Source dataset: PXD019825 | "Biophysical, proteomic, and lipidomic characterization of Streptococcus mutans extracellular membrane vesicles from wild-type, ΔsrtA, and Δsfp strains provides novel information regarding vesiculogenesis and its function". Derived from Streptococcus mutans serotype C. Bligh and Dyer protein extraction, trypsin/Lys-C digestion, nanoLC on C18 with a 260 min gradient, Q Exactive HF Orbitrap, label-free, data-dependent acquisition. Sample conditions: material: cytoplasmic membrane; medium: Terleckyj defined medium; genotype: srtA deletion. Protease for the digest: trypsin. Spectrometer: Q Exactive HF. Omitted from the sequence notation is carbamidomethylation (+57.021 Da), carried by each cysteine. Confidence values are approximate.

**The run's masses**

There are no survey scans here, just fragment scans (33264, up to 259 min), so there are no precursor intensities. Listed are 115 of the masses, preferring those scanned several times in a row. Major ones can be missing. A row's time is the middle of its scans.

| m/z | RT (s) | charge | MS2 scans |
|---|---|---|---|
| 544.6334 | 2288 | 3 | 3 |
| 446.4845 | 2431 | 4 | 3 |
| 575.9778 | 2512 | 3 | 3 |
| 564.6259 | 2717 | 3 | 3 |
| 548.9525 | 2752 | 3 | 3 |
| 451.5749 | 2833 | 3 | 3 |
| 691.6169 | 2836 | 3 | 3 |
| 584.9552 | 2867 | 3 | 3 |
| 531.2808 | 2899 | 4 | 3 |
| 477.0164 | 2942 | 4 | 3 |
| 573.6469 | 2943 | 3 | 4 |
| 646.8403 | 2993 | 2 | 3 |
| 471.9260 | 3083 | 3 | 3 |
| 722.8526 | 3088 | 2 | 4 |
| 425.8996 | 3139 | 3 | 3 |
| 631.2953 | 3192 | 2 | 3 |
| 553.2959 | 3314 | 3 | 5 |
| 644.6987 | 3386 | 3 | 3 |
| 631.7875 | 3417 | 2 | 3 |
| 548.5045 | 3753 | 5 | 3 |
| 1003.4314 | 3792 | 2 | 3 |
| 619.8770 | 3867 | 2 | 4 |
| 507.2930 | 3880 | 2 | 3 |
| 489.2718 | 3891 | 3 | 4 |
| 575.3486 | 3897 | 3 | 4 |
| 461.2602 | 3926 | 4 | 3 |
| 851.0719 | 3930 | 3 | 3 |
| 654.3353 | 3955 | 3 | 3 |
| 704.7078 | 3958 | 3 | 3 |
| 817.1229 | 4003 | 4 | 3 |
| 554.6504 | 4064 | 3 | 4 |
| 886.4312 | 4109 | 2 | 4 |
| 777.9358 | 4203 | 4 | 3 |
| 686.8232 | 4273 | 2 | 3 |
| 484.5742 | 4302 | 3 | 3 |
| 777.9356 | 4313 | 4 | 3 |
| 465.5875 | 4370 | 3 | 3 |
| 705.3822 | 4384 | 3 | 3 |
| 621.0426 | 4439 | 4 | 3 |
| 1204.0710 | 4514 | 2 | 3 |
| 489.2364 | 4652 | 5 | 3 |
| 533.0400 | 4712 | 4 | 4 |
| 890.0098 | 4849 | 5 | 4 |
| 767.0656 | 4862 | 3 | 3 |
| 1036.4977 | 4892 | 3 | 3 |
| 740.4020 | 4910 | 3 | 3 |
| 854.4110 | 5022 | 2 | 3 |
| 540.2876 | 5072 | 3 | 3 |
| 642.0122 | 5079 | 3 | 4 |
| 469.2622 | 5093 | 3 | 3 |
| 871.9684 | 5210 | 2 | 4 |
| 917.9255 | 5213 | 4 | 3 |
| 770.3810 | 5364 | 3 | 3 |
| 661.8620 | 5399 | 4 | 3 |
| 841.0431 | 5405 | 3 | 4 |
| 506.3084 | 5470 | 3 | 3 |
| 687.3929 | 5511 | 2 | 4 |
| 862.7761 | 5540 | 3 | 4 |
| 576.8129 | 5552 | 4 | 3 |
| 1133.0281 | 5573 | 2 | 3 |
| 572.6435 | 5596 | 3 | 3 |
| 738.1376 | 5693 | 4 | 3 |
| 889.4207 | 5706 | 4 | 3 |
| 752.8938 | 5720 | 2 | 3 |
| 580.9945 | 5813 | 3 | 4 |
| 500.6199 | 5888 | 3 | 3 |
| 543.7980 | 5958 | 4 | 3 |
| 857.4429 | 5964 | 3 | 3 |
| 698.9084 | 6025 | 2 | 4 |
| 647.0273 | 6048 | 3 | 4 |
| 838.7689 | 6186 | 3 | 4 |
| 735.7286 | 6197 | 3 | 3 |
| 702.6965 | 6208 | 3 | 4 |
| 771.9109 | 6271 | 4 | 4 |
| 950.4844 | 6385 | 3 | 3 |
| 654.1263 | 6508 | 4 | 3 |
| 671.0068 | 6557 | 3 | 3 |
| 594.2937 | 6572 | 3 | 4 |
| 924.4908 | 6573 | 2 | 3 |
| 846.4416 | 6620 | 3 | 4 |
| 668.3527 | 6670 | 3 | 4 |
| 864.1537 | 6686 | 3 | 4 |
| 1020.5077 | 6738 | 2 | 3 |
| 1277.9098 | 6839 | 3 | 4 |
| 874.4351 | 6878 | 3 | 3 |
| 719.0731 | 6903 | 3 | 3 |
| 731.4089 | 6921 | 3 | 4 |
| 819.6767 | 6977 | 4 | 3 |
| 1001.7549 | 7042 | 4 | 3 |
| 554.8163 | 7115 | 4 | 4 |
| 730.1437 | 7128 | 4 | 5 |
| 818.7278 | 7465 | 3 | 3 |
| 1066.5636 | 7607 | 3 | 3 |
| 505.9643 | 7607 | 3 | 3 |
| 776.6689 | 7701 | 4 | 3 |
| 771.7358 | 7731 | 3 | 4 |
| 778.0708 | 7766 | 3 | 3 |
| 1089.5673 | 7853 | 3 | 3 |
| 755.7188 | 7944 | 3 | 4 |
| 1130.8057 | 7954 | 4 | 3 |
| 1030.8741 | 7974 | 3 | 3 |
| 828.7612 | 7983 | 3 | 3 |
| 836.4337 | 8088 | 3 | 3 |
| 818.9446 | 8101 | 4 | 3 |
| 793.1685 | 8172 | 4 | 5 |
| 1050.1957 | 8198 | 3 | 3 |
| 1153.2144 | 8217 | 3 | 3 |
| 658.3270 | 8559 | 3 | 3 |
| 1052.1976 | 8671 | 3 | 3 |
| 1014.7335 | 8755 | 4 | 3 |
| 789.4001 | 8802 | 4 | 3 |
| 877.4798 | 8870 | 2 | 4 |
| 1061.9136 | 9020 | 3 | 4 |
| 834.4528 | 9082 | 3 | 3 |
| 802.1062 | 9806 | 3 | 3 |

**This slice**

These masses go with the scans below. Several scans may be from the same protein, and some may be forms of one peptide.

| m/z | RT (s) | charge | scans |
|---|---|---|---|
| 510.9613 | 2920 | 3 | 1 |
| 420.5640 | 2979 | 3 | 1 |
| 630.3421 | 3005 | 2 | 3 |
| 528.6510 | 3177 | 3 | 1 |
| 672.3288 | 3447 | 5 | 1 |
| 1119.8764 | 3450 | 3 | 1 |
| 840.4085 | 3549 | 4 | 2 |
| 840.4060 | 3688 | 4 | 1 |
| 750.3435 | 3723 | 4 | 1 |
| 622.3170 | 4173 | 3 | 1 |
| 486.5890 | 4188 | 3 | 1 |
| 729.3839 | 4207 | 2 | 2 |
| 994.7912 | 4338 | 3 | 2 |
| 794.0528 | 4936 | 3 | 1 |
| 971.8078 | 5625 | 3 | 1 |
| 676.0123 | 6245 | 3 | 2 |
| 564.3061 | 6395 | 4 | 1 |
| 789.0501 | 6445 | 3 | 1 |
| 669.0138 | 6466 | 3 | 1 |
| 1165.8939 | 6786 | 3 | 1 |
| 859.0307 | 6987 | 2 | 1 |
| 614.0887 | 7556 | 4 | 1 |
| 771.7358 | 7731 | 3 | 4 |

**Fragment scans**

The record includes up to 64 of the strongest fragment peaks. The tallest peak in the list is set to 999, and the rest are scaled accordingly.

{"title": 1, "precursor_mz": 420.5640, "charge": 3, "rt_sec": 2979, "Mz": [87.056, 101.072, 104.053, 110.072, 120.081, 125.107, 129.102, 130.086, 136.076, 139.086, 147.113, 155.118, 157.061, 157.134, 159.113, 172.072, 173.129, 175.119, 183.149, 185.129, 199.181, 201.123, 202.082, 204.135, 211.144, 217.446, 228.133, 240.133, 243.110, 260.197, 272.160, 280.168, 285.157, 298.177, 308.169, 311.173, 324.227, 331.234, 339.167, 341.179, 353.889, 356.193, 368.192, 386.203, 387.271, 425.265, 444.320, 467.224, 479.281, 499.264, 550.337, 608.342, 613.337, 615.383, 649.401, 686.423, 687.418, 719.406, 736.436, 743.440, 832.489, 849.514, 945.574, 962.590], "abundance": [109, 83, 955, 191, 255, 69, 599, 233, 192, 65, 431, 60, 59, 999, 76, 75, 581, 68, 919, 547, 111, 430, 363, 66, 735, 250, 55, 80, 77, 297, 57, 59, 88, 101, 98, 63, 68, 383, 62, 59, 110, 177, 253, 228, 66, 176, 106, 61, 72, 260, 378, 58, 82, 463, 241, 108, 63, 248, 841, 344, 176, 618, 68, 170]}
Best candidate: ALSNMGAGNIALK - 99%
Matched peaks:
- 157.134: a2
- 104.053: M immonium
- 129.102: y1-H2O
- 185.129: b2
- 615.383: y6
- 147.113: y1
- 331.234: y3
- 743.440: y8
- 260.197: y2
- 368.192: b4-H2O
- 130.086: y1-NH3
- 386.203: b4
- 356.193: int AGNI
- 87.056: N immonium
- 686.423: y7
- 444.320: y4
- 285.157: int GNI
- 243.110: int AGN
- 272.160: b3

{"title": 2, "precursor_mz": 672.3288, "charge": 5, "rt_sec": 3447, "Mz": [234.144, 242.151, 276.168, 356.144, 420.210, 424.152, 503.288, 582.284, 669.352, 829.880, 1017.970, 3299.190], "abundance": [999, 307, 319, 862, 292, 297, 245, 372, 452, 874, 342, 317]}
Best candidate: LAINEAGISPEEVNYVNAHGTSTQANEKGESK - 60%
Matched peaks:
- 234.144: y2
- 829.880: y16++
- 356.144: int PEE
- 669.352: b7
- 1017.970: y19++
- 242.151: int AGI
- 420.210: y4

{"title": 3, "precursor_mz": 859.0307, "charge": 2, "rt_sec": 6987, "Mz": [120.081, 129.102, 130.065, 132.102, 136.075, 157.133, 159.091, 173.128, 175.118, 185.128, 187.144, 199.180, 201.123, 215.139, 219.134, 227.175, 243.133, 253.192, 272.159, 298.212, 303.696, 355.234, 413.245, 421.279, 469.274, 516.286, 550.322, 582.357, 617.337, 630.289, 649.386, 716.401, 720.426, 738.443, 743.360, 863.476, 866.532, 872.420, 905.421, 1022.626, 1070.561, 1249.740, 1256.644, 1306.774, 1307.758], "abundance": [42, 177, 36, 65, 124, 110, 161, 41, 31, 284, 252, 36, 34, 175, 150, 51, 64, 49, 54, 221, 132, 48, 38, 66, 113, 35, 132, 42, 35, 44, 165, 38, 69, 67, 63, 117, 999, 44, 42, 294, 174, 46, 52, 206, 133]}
Best candidate: ALIIGGGIGVPPLLEVAK - 90%
Matched peaks:
- 866.532: y8
- 1022.626: y10
- 185.128: b2
- 298.212: b3
- 1306.774: y14
- 129.102: y1-H2O
- 215.139: int LE-CO
- 550.322: int PPLLE
- 157.133: a2
- 421.279: int PPLL
- 243.133: int LE
- 227.175: int LI
- 1249.740: y13
- 582.357: b7
- 199.180: int LI-CO
- 201.123: y2-NH3

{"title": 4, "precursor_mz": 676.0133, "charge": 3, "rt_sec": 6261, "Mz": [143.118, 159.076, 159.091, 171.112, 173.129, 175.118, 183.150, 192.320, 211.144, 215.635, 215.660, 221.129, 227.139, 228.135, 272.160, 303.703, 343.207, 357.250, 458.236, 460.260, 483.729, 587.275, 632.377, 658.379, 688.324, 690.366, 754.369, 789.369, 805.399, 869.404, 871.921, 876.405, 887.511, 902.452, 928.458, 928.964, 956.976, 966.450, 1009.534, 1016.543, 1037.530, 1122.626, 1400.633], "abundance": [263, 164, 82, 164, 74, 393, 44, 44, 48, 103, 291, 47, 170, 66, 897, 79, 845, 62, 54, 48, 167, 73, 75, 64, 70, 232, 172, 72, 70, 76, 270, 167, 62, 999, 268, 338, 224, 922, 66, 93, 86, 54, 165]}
Best candidate: no reliable match

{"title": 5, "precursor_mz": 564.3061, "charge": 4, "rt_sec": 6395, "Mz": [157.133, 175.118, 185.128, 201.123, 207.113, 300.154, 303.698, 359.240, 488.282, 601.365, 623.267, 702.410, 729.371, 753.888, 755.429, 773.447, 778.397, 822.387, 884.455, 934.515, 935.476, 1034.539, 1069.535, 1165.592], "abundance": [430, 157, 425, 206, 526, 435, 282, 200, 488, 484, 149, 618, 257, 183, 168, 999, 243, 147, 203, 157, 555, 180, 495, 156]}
Best candidate: SFTGHLLGAAGGVEAIATIEAIR - 90%
Matched peaks:
- 773.447: y7
- 702.410: y6
- 207.113: a2
- 1069.535: b12
- 488.282: y4
- 601.365: y5
- 300.154: int VEA
- 157.133: int AI-CO
- 185.128: int AI
- 884.455: b9
- 359.240: y3
- 755.429: y7-H2O
- 175.118: y1

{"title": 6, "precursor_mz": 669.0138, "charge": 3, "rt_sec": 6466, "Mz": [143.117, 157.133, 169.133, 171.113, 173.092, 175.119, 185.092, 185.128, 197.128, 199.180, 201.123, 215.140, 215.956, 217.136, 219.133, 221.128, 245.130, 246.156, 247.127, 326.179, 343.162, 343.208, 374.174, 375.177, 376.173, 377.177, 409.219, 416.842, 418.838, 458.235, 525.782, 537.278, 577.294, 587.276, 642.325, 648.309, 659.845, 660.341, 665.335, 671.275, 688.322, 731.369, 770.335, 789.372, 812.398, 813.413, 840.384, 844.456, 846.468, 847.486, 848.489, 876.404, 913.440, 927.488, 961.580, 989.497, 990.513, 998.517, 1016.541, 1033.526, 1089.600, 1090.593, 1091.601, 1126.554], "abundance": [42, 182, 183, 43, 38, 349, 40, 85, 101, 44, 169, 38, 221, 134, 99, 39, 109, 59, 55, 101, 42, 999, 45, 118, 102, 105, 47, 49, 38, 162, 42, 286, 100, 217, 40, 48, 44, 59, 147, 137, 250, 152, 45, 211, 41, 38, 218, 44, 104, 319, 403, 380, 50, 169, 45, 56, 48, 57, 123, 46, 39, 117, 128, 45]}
Best candidate: IGIGGFN[+0.9840]ALTALSTTEDPAR - 95%
Matched peaks:
- 343.208: y3
- 876.404: y8
- 175.119: y1
- 688.322: y6
- 587.276: y5
- 789.372: y7
- 157.133: int AL-CO
- 201.123: int LS
- 927.488: b10-H2O
- 458.235: y4
- 731.369: b8
- 1016.541: b11
- 197.128: int LT-H2O
- 326.179: y3-NH3
- 185.128: int AL
- 246.156: y2
- 660.341: b7
- 989.497: y9
- 844.456: b9
- 171.113: b2
- 143.117: a2
- 642.325: b7-H2O
- 173.092: int TA
- 215.140: int LT

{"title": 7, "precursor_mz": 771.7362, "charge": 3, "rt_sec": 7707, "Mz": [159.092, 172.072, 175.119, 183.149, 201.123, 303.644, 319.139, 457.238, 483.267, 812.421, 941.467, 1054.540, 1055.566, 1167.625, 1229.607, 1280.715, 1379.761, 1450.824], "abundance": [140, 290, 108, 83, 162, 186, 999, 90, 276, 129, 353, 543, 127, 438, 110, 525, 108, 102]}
Best candidate: NGFVMGEGAAVLILESLEHAQK - 90%
Matched peaks:
- 319.139: b3
- 1054.540: y9
- 1280.715: y11
- 1167.625: y10
- 941.467: y8
- 172.072: b2
- 483.267: y4
- 201.123: int SL
- 812.421: y7
- 1450.824: y13

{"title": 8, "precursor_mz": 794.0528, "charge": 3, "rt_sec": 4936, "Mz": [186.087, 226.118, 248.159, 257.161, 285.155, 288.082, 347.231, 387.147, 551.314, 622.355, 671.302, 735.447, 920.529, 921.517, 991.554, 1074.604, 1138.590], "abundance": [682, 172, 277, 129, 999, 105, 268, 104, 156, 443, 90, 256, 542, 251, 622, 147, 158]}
Best candidate: NAVVDGDVDNGSVM[+15.9949]AGQIAGFVTK - 90%
Matched peaks:
- 285.155: b3
- 186.087: b2
- 991.554: y10
- 920.529: y9
- 622.355: y6
- 248.159: y2
- 347.231: y3
- 735.447: y7
- 1138.590: y11
- 551.314: y5
- 257.161: a3
- 288.082: int DGD
- 671.302: b7

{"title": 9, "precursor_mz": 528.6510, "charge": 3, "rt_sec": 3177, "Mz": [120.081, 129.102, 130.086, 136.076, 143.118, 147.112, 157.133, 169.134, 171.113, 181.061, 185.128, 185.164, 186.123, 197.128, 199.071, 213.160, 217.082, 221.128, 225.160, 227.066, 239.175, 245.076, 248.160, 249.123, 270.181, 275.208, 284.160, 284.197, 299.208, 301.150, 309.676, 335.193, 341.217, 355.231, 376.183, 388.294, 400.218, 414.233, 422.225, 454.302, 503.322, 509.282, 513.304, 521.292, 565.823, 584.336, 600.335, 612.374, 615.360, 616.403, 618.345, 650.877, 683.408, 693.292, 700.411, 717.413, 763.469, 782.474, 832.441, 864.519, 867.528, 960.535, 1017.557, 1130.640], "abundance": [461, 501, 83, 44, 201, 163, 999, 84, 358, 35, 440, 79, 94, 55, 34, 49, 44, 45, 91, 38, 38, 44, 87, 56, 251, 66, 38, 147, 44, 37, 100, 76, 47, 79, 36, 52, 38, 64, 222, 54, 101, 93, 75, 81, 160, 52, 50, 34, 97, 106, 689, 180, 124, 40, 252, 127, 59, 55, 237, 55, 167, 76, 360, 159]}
Best candidate: AIVAVLGKDVPVSSTK - 99%
Matched peaks:
- 157.133: a2
- 618.345: y6
- 129.102: y1-H2O
- 185.128: b2
- 1017.557: y10
- 171.113: int VA
- 700.411: y14++
- 270.181: int VAV
- 832.441: y8
- 422.225: y4
- 143.118: int VA-CO
- 650.877: y13++
- 867.528: b9
- 147.112: y1
- 565.823: y11++
- 1130.640: y11
- 284.197: b3
- 717.413: y7
- 309.676: y6++
- 615.360: y12++
- 186.123: int GK
- 509.282: y10++
- 248.160: y2
- 169.134: int VP-CO
- 130.086: y1-NH3
- 521.292: y5
- 355.231: b4
- 185.164: int IV-CO
- 335.193: y3
- 960.535: y9
- 414.233: int LGKD
- 197.128: int VP
- 454.302: b5
- 600.335: y6-H2O
- 213.160: int IV
- 341.217: int AVLG
- 299.208: int LGK
- 400.218: int GKDV
- 284.160: int PVS
- 301.150: int GKD
Likely co-fragmented peptide: ENKQNNFEDETFLDIKK (4+), giving y2 275.208, y3 388.294, y4 503.322, y5 616.403, y6 763.469, y7 864.519

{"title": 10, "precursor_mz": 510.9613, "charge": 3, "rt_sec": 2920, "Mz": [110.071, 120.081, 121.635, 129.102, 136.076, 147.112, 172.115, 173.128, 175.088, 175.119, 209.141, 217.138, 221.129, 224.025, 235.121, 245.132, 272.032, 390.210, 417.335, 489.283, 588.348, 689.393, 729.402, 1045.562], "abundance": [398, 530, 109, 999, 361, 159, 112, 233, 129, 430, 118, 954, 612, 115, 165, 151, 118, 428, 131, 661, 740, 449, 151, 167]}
Best candidate: MILKENLTVVSQR - 99%
Matched peaks:
- 217.138: a2
- 588.348: y5
- 489.283: y4
- 689.393: y6
- 175.119: y1
- 390.210: y3
- 1045.562: y9
- 729.402: b6
- 245.132: b2

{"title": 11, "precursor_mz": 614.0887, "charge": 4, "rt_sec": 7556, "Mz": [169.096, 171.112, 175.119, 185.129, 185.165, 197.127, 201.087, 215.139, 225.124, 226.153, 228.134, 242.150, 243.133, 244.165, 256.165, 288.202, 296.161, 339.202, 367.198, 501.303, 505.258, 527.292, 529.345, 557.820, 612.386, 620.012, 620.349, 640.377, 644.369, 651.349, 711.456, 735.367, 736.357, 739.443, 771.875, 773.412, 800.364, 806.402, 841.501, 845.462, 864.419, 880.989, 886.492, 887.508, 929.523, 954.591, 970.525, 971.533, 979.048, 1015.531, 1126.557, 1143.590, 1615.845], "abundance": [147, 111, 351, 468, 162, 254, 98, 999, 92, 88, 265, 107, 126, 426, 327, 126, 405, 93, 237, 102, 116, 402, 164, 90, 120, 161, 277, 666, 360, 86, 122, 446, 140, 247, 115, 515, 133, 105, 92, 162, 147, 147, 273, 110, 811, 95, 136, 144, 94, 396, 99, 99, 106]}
Best candidate: DRVGVIVSSGIGGLQELEDQIIR - 99%
Matched peaks:
- 640.377: b6
- 773.412: y6
- 527.292: b5
- 1015.531: y8
- 644.369: y5
- 175.119: y1
- 256.165: int VGV
- 886.492: y7
- 228.134: int GIG
- 739.443: b7
- 529.345: y4
- 971.533: b10 iso1
- 970.525: b10
- 288.202: y2
- 1126.557: y9-NH3
- 1143.590: y9

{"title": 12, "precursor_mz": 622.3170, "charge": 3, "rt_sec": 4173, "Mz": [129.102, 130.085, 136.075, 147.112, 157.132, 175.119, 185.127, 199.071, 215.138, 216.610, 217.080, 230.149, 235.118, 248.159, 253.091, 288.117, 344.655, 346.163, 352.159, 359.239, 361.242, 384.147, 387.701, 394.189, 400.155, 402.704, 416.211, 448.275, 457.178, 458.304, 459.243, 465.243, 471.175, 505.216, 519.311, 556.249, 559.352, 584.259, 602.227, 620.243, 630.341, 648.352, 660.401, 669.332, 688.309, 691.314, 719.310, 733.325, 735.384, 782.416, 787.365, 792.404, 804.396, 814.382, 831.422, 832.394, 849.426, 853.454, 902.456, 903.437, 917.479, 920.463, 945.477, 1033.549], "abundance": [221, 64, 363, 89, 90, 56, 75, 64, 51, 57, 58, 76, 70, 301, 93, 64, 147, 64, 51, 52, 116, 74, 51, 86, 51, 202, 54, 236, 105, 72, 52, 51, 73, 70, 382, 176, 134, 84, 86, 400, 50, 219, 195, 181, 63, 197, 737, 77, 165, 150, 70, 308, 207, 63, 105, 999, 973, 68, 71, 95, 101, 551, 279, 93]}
Best candidate: YGFHDVILAGGSEASITK - 99%
Matched peaks:
- 832.394: b7
- 849.426: y9
- 719.310: b6
- 920.463: y10
- 620.243: b5
- 519.311: y5
- 136.075: Y immonium
- 792.404: y8
- 248.159: y2
- 945.477: b8
- 448.275: y4
- 129.102: y1-H2O
- 648.352: y6
- 804.396: a7
- 691.314: a6
- 735.384: y7
- 361.242: y3
- 457.178: int GFHD
- 831.422: y9-H2O
- 917.479: a8
- 903.437: y10-NH3
- 253.091: int HD
- 1033.549: y11
- 157.132: int LA-CO
- 147.112: y1
- 602.227: b5-H2O
- 230.149: y2-H2O
- 185.127: int LA
- 902.456: y10-H2O
- 505.216: b4
- 288.117: int SEA
- 130.085: y1-NH3
- 199.071: int SE-H2O
- 814.382: b7-H2O
- 217.080: int SE
- 416.211: y9-H2O++
- 387.701: y8-H2O++
- 465.243: int HDVI
- 352.159: int HDV
- 215.138: int IT
- 630.341: y6-H2O
Likely co-fragmented peptide: SKPHVNIGTIGHVDHGKTTLTAAITTVLAR (5+), giving y1 175.119, y3 359.239, y4 458.304, y5 559.352, y6 660.401

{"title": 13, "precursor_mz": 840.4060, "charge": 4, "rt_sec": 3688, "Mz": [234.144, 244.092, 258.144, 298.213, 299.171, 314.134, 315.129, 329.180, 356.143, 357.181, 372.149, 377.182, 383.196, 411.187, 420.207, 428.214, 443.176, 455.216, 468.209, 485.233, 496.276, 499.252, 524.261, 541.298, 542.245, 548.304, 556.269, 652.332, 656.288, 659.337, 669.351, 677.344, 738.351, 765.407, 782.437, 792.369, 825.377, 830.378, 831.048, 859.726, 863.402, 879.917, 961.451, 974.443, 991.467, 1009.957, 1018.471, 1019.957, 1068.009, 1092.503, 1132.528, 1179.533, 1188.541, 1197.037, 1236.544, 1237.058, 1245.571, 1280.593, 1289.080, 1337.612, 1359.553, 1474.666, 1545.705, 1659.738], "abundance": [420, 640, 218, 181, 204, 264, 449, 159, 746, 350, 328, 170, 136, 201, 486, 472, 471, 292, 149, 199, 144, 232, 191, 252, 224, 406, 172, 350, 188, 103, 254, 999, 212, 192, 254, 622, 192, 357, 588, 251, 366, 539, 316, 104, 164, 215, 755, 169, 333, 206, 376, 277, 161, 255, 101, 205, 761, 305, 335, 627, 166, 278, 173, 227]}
Best candidate: LAINEAGISPEEVNYVNAHGTSTQAN[+0.9840]EKGESK - 99%
Matched peaks:
- 677.344: y6
- 1245.571: y23++
- 1018.471: y19++
- 356.143: int PEE
- 244.092: int NE
- 1337.612: y13
- 792.369: y7
- 879.917: y17++
- 420.207: y4
- 428.214: int AINE
- 443.176: int SPEE
- 315.129: int NEA
- 234.144: y2
- 548.304: y5
- 1132.528: y21++
- 863.402: y8
- 830.378: y16++
- 652.332: b7-NH3
- 1289.080: y24++
- 1068.009: y20++
- 372.149: int NEAG
- 961.451: y18++
- 1280.593: y12
- 1474.666: y14
- 1179.533: y11
- 314.134: int SPE
- 1197.037: y22++
- 782.437: b8
- 669.351: b7
- 541.298: b5
- 859.726: y24+++
- 1659.738: y16
- 258.144: int EK
- 1009.957: y19-NH3++
- 1092.503: y10
- 1237.058: y23-NH3++
- 299.171: int AIN
- 765.407: b8-NH3
- 524.261: b5-NH3
- 298.213: b3
- 1545.705: y15
- 377.182: int VNY
- 991.467: y9
- 1188.541: y22-NH3++
- 329.180: int AGIS
- 974.443: y9-NH3
- 659.337: y6-H2O
- 1236.544: y23-H2O++

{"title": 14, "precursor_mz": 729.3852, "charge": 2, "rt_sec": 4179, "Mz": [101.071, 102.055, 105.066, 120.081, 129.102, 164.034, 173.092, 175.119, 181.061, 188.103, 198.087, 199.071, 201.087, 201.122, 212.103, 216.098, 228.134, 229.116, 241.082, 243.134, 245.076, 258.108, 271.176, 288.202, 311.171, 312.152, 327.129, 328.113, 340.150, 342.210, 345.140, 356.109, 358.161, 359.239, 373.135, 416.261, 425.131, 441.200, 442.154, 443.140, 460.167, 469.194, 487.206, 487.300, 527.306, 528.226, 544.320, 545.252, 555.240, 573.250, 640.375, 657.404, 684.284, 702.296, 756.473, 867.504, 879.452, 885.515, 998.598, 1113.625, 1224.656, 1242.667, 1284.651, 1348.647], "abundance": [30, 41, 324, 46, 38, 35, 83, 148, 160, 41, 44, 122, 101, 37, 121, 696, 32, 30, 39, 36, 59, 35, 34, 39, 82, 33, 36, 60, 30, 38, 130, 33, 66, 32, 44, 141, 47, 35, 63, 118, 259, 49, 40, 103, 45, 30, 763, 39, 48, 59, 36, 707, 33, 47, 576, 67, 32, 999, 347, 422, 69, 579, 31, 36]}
Best candidate: SQEDIEVLGAGALR - 99%
Matched peaks:
- 885.515: y9
- 544.320: y6
- 657.404: y7
- 216.098: b2
- 1242.667: y12
- 756.473: y8
- 1113.625: y11
- 998.598: y10
- 460.167: b4
- 175.119: y1
- 416.261: y4
- 345.140: b3
- 199.071: b2-NH3
- 443.140: b4-NH3
- 487.300: y5
- 1224.656: y12-H2O
- 867.504: y9-H2O
- 358.161: int EDI
- 442.154: b4-H2O
- 328.113: b3-NH3
- 573.250: b5
- 245.076: int ED
- 555.240: b5-H2O
- 702.296: b6
- 373.135: int QED
- 198.087: b2-H2O
- 188.103: a2
- 102.055: E immonium
- 487.206: int EDIE
- 288.202: y2
- 342.210: y3-NH3
- 201.122: int DI-CO
- 640.375: y7-NH3
- 327.129: b3-H2O
- 243.134: int IE
- 258.108: int QE
- 271.176: y2-NH3
- 684.284: b6-H2O
- 359.239: y3
- 340.150: int EDI-H2O
- 229.116: int DI
- 101.071: Q immonium

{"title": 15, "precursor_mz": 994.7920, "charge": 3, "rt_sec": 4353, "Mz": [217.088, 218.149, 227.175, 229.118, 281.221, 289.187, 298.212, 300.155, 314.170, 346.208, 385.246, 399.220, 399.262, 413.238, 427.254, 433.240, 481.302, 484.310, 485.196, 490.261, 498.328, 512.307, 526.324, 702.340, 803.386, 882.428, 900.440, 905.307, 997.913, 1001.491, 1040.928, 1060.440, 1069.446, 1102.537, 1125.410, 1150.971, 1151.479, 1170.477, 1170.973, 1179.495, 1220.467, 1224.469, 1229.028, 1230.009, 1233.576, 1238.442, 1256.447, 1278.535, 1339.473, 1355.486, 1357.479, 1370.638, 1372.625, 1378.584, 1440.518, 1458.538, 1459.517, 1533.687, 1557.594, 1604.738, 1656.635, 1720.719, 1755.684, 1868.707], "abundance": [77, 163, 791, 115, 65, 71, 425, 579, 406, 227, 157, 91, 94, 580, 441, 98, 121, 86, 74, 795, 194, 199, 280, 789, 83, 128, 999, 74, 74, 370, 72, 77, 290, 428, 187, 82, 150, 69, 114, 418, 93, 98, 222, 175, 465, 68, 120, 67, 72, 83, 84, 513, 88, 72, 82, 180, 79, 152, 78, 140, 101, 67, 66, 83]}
Best candidate: ILAEVVGYGSNCDAYHMTTPTPDGSGAAK - 99%
Matched peaks:
- 900.440: y10
- 490.261: y6
- 227.175: b2
- 702.340: y8
- 413.238: int LAEV
- 300.155: int AEV
- 1370.638: y14
- 1233.576: y13
- 427.254: b4
- 1102.537: y12
- 298.212: b3
- 1179.495: y23++
- 314.170: int LAE
- 1001.491: y11
- 1069.446: y21++
- 526.324: b5
- 346.208: y4
- 1229.028: y24++
- 498.328: a5
- 218.149: y2
- 1533.687: y15
- 1151.479: y22++ iso1
- 1604.738: y16
- 882.428: y10-H2O
- 229.118: int EV
- 1170.973: y23-NH3++
- 433.240: y5
- 399.262: a4
- 399.220: int AEVV
- 803.386: y9
- 1150.971: y22++
- 1060.440: y21-H2O++
- 485.196: int PDGSGA
- 1378.584: y27++
- 1040.928: y20++
- 289.187: y3
- 1170.477: y23-H2O++

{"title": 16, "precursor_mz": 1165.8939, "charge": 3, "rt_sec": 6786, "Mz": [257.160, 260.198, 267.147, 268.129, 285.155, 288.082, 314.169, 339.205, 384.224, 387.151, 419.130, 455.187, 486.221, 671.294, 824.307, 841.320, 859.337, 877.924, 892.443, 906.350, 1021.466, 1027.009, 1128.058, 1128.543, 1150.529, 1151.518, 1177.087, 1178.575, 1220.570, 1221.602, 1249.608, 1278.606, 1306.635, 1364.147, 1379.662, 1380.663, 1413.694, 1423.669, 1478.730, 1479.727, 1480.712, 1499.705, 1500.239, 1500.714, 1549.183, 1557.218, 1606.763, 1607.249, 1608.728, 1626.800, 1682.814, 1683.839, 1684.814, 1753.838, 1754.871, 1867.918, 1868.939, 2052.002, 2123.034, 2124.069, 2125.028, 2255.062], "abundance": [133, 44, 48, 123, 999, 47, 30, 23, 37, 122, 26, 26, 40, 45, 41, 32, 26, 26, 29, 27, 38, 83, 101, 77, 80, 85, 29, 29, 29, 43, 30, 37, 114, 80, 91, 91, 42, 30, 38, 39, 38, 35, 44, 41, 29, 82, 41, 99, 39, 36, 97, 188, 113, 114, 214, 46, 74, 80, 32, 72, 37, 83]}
Best candidate: NAVVDGDVDNGSVMAGQIAGFVTKEETCEEILK - 90%
Matched peaks:
- 285.155: b3
- 257.160: a3
- 268.129: b3-NH3
- 387.151: int VDGD
- 1753.838: y15
- 1682.814: y14
- 1380.663: y11 iso1
- 1379.662: y11
- 2052.002: y18
- 1150.529: y9
- 267.147: b3-H2O
- 288.082: int DGD
- 671.294: b7
- 260.198: y2
- 1479.727: y12 iso1
- 1021.466: y8
- 1478.730: y12
- 384.224: b4
- 1278.606: y10
- 2123.034: y19
- 314.169: int VVD
- 1177.087: y21++
- 892.443: y7

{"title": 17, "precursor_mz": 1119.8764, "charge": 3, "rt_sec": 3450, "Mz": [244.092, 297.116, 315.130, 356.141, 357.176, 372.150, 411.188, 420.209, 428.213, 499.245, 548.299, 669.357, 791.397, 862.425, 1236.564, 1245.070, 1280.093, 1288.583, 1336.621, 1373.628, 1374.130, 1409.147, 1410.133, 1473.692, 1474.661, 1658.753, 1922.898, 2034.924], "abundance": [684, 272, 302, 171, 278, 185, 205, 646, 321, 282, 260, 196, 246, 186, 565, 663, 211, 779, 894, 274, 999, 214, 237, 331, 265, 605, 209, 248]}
Compared with scan 13, this peptide measures about 0.99 Da lighter. The peaks in common include that scan's b7, y4 and y5. Moved by the same mass: scan 13's y7 to 791.397, y8 to 862.425, y13 to 1336.621, y14 to 1473.692, y16 to 1658.753.
Best candidate: LAINEAGISPEEVNYVNAHGTSTQANEKGESK - 90%
Matched peaks:
- 1336.621: y13
- 1288.583: y24++
- 244.092: int NE
- 1245.070: y23++
- 420.209: y4
- 1658.753: y16
- 1236.564: y23-NH3++
- 1473.692: y14
- 428.213: int AINE
- 357.176: int INE
- 1373.628: y26++
- 548.299: y5
- 2034.924: y19
- 791.397: y7
- 1409.147: y27++
- 1280.093: y24-NH3++
- 669.357: b7
- 862.425: y8
- 372.150: int NEAG
- 356.141: int PEE

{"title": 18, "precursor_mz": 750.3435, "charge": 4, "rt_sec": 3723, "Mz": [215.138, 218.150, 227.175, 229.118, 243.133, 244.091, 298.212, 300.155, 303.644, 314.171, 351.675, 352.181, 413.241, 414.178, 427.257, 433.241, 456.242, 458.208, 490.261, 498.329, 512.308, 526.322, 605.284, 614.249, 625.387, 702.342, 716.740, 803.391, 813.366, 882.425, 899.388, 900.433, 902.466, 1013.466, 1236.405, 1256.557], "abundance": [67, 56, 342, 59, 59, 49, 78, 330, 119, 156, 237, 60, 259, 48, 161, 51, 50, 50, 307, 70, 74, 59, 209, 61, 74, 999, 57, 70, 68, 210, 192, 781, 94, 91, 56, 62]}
Against scan 15, the neutral mass is about 15.99 Da heavier. Recurring here: that scan's b4, b5, y2, y5, y6, y8, y9 and y10.
Best candidate: ILAEVVGYGSNCDAYHM[+15.9949]TTPTPDGSGAAK - 90%
Matched peaks:
- 702.342: y8
- 900.433: y10
- 227.175: b2
- 300.155: int AEV
- 490.261: y6
- 413.241: int LAEV
- 351.675: y8++
- 882.425: y10-H2O
- 605.284: y7
- 427.257: b4
- 314.171: int LAE
- 298.212: b3
- 625.387: b6
- 803.391: y9
- 498.329: a5
- 229.118: int EV
- 526.322: b5
- 218.150: y2
- 433.241: y5

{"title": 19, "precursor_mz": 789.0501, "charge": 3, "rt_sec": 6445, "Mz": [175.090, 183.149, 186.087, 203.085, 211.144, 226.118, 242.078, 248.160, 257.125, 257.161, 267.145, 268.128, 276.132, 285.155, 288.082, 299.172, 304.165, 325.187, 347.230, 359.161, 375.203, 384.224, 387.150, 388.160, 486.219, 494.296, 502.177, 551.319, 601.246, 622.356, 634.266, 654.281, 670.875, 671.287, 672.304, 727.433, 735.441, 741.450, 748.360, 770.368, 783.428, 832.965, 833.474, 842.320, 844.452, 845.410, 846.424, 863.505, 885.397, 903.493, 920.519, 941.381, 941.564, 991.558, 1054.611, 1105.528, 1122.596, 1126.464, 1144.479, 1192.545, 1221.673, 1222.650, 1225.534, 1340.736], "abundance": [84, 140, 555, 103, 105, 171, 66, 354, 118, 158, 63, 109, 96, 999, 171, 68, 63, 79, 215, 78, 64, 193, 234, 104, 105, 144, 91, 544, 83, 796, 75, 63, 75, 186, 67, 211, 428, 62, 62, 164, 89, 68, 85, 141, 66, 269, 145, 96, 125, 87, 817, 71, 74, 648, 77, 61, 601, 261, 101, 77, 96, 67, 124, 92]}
Relative to scan 8, the neutral mass is about 15.01 Da lighter. The peaks in common include scan 8's b3, y2, y3, y5, y6, y7, y9 and y10.
Best candidate: NAVVDGDVDN[+0.9840]GSVMAGQIAGFVTK - 90%
Matched peaks:
- 285.155: b3
- 920.519: y9
- 622.356: y6
- 991.558: y10
- 1122.596: y11
- 186.087: b2
- 551.319: y5
- 735.441: y7
- 248.160: y2
- 1126.464: b12-H2O
- 387.150: int VDGD
- 347.230: y3
- 384.224: b4
- 288.082: int DGD
- 770.368: b8
- 257.161: a3
- 494.296: y4
- 885.397: b9
- 1225.534: b13-H2O
- 257.125: int AGQ
- 268.128: b3-NH3
- 203.085: int MA
- 1144.479: b12
- 1221.673: y12
- 863.505: y8
- 276.132: int AGF
- 903.493: y9-NH3
- 175.090: int MA-CO
- 299.172: int GQI
- 375.203: int AGFV
- 304.165: int GFV
- 267.145: b3-H2O

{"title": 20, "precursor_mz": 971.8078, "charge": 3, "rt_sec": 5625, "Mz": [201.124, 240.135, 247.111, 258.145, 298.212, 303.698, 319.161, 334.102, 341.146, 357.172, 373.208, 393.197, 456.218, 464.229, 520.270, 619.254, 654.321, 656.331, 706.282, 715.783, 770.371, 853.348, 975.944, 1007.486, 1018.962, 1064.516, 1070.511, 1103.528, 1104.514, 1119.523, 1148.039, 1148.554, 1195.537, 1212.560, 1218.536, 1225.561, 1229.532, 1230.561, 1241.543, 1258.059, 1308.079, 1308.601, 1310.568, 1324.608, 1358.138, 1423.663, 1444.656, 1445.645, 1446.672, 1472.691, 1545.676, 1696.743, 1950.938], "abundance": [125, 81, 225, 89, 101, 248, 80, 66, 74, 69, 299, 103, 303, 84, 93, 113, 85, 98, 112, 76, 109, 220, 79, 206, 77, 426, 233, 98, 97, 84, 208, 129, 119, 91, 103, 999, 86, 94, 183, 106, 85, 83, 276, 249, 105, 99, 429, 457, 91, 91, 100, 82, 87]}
Best candidate: not identified

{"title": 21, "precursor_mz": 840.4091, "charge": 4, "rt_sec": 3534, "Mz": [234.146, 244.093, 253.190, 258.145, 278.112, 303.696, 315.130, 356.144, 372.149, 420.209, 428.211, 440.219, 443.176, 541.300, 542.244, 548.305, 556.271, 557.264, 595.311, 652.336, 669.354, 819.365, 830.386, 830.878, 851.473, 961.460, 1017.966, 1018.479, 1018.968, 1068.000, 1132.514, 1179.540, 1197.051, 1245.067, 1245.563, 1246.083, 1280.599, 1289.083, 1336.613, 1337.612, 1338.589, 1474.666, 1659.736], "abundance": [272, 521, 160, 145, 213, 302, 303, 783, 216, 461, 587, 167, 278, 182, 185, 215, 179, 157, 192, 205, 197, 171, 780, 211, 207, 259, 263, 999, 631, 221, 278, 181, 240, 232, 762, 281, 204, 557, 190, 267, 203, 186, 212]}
Same precursor as scan 13, but 3 min earlier. The peaks in common include scan 13's y16++, y18++, y19++, y20++, y21++, y22++, y23++ and y24++.
Best candidate: LAINEAGISPEEVNYVNAHGTSTQAN[+0.9840]EKGESK - 60%; alternatively LAINEAGISPEEVNYVNAHGTSTQ[+0.9840]ANEKGESK - 35%
Matched peaks for the first candidate:
- 1018.479: y19++
- 356.144: int PEE
- 830.386: y16++
- 1245.563: y23++
- 428.211: int AINE
- 1289.083: y24++
- 244.093: int NE
- 420.209: y4
- 315.130: int NEA
- 443.176: int SPEE
- 1132.514: y21++
- 234.146: y2
- 1337.612: y13
- 961.460: y18++
- 1197.051: y22++
- 1068.000: y20++
- 372.149: int NEAG
- 548.305: y5
- 278.112: int NY
- 1659.736: y16
- 851.473: b9-H2O
- 652.336: b7-NH3
- 1280.599: y12
- 669.354: b7
- 595.311: b6-NH3
- 1336.613: y25-H2O++
- 1474.666: y14
- 541.300: b5
- 1179.540: y11
- 258.145: int EK

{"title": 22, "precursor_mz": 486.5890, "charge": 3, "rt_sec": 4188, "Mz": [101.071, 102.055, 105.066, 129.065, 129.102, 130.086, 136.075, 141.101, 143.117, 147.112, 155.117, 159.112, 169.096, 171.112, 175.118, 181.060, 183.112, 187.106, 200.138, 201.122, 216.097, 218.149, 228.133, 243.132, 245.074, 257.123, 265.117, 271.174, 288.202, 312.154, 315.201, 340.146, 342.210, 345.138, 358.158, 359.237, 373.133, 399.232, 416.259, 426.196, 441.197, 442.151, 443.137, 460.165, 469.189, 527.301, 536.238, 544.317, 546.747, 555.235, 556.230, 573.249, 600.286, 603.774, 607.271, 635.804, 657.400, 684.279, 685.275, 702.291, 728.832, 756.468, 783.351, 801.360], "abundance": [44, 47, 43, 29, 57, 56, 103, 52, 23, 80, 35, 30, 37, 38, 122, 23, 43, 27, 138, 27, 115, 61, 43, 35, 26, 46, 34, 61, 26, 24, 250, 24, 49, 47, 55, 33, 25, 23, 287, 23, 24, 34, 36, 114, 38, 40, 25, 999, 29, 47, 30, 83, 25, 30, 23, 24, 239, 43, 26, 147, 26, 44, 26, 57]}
The same neutral mass as scan 14, at another charge and at about the same time. The peaks in common include scan 14's b6, y1, y2, y3, y4, y6, y7 and y8.
Best candidate: SQEDIEVLGAGALR - 99%
Matched peaks:
- 544.317: y6
- 416.259: y4
- 657.400: y7
- 702.291: b6
- 175.118: y1
- 216.097: b2
- 460.165: b4
- 573.249: b5
- 271.174: y2-NH3
- 801.360: b7
- 358.158: int EDI
- 342.210: y3-NH3
- 555.235: b5-H2O
- 345.138: b3
- 102.055: E immonium
- 257.123: int GAGA
- 756.468: y8
- 101.071: Q immonium
- 684.279: b6-H2O
- 171.112: int LG
- 443.137: b4-NH3
- 243.132: int IE
- 442.151: b4-H2O
- 359.237: y3
- 129.065: int GA
- 288.202: y2
- 783.351: b7-H2O
- 245.074: int ED
- 373.133: int QED
- 340.146: int EDI-H2O
- 143.117: int LG-CO
- 399.232: y4-NH3

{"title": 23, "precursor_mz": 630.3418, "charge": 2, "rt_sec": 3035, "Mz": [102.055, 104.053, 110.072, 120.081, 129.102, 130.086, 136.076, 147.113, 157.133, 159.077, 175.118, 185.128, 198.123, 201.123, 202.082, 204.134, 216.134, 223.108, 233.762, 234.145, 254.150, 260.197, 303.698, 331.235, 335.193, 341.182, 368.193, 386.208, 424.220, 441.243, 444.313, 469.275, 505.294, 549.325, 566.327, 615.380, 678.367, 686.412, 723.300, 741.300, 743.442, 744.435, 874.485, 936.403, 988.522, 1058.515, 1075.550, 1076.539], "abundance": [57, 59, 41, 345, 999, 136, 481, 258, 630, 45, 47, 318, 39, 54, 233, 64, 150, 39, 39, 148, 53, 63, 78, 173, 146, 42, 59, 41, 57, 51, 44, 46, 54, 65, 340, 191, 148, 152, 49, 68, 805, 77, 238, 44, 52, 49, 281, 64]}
The same neutral mass as scan 1, in a different charge state. The peaks in common include scan 1's b4, y1, y2, y3, y4, y6, y7 and y8.
Best candidate: ALSNMGAGNIALK - 99%
Matched peaks:
- 129.102: y1-H2O
- 743.442: y8
- 157.133: a2
- 185.128: b2
- 1075.550: y11
- 147.113: y1
- 874.485: y9
- 202.082: int SN
- 615.380: y6
- 331.235: y3
- 686.412: y7
- 130.086: y1-NH3
- 260.197: y2
- 368.193: b4-H2O
- 104.053: M immonium
- 201.123: int LS
- 254.150: b3-H2O
- 988.522: y10
- 1058.515: y11-NH3
- 444.313: y4
- 386.208: b4

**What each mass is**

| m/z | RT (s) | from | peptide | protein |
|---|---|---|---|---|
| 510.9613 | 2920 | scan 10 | MILKENLTVVSQR | pyrK |
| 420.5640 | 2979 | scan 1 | ALSNMGAGNIALK | fabF |
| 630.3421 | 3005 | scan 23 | ALSNMGAGNIALK | fabF |
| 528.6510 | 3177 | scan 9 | AIVAVLGKDVPVSSTK | fabF |
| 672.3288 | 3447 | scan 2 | LAINEAGISPEEVNYVNAHGTSTQANEKGESK (uncertain) | fabF, if the peptide is right |
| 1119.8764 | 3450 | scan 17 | LAINEAGISPEEVNYVNAHGTSTQANEKGESK | fabF |
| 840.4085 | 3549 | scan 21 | LAINEAGISPEEVNYVNAHGTSTQAN[+0.9840]EKGESK (site uncertain) | fabF |
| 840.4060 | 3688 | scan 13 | LAINEAGISPEEVNYVNAHGTSTQAN[+0.9840]EKGESK | fabF |
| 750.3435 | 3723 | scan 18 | ILAEVVGYGSNCDAYHM[+15.9949]TTPTPDGSGAAK | fabF |
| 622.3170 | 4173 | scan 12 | YGFHDVILAGGSEASITK | fabF |
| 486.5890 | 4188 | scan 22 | SQEDIEVLGAGALR | fabK |
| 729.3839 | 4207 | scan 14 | SQEDIEVLGAGALR | fabK |
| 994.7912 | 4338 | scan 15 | ILAEVVGYGSNCDAYHMTTPTPDGSGAAK | fabF |
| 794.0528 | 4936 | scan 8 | NAVVDGDVDNGSVM[+15.9949]AGQIAGFVTK | fabK |
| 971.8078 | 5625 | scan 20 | unassigned | - |
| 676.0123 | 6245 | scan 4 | unassigned | - |
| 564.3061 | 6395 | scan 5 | SFTGHLLGAAGGVEAIATIEAIR | fabF |
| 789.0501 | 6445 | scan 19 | NAVVDGDVDN[+0.9840]GSVMAGQIAGFVTK | fabK |
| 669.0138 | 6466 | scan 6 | IGIGGFN[+0.9840]ALTALSTTEDPAR | fabF |
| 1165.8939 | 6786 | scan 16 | NAVVDGDVDNGSVMAGQIAGFVTKEETCEEILK | fabK |
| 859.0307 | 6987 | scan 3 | ALIIGGGIGVPPLLEVAK | pyrK |
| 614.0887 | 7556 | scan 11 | DRVGVIVSSGIGGLQELEDQIIR | fabF |
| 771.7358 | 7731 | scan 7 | NGFVMGEGAAVLILESLEHAQK | fabF |

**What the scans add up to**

- Scans 1, 5, 6, 7, 9, 11, 12, 13, 15, 17, 18, 21 and 23: 9 peptides of 3-oxoacyl-[acyl-carrier-protein] synthase 2 (fabF, A0AAX1K2D4). These scans cover residues 99-121, 138-150, 180-217, 227-248, 253-281 and 285-355 of its 410 residues. Scan 2 may belong here too.
- Scans 3 and 10: 2 peptides of Dihydroorotate dehydrogenase B (NAD(+)), electron transfer subunit (pyrK, Q8DTU9). These scans cover residues 1-13 and 109-126 of its 258 residues.
- Scans 8, 14, 16, 19 and 22: 3 peptides of Probable nitronate monooxygenase (fabK, A0AAX1K2D7). These scans cover residues 253-299 of its 321 residues.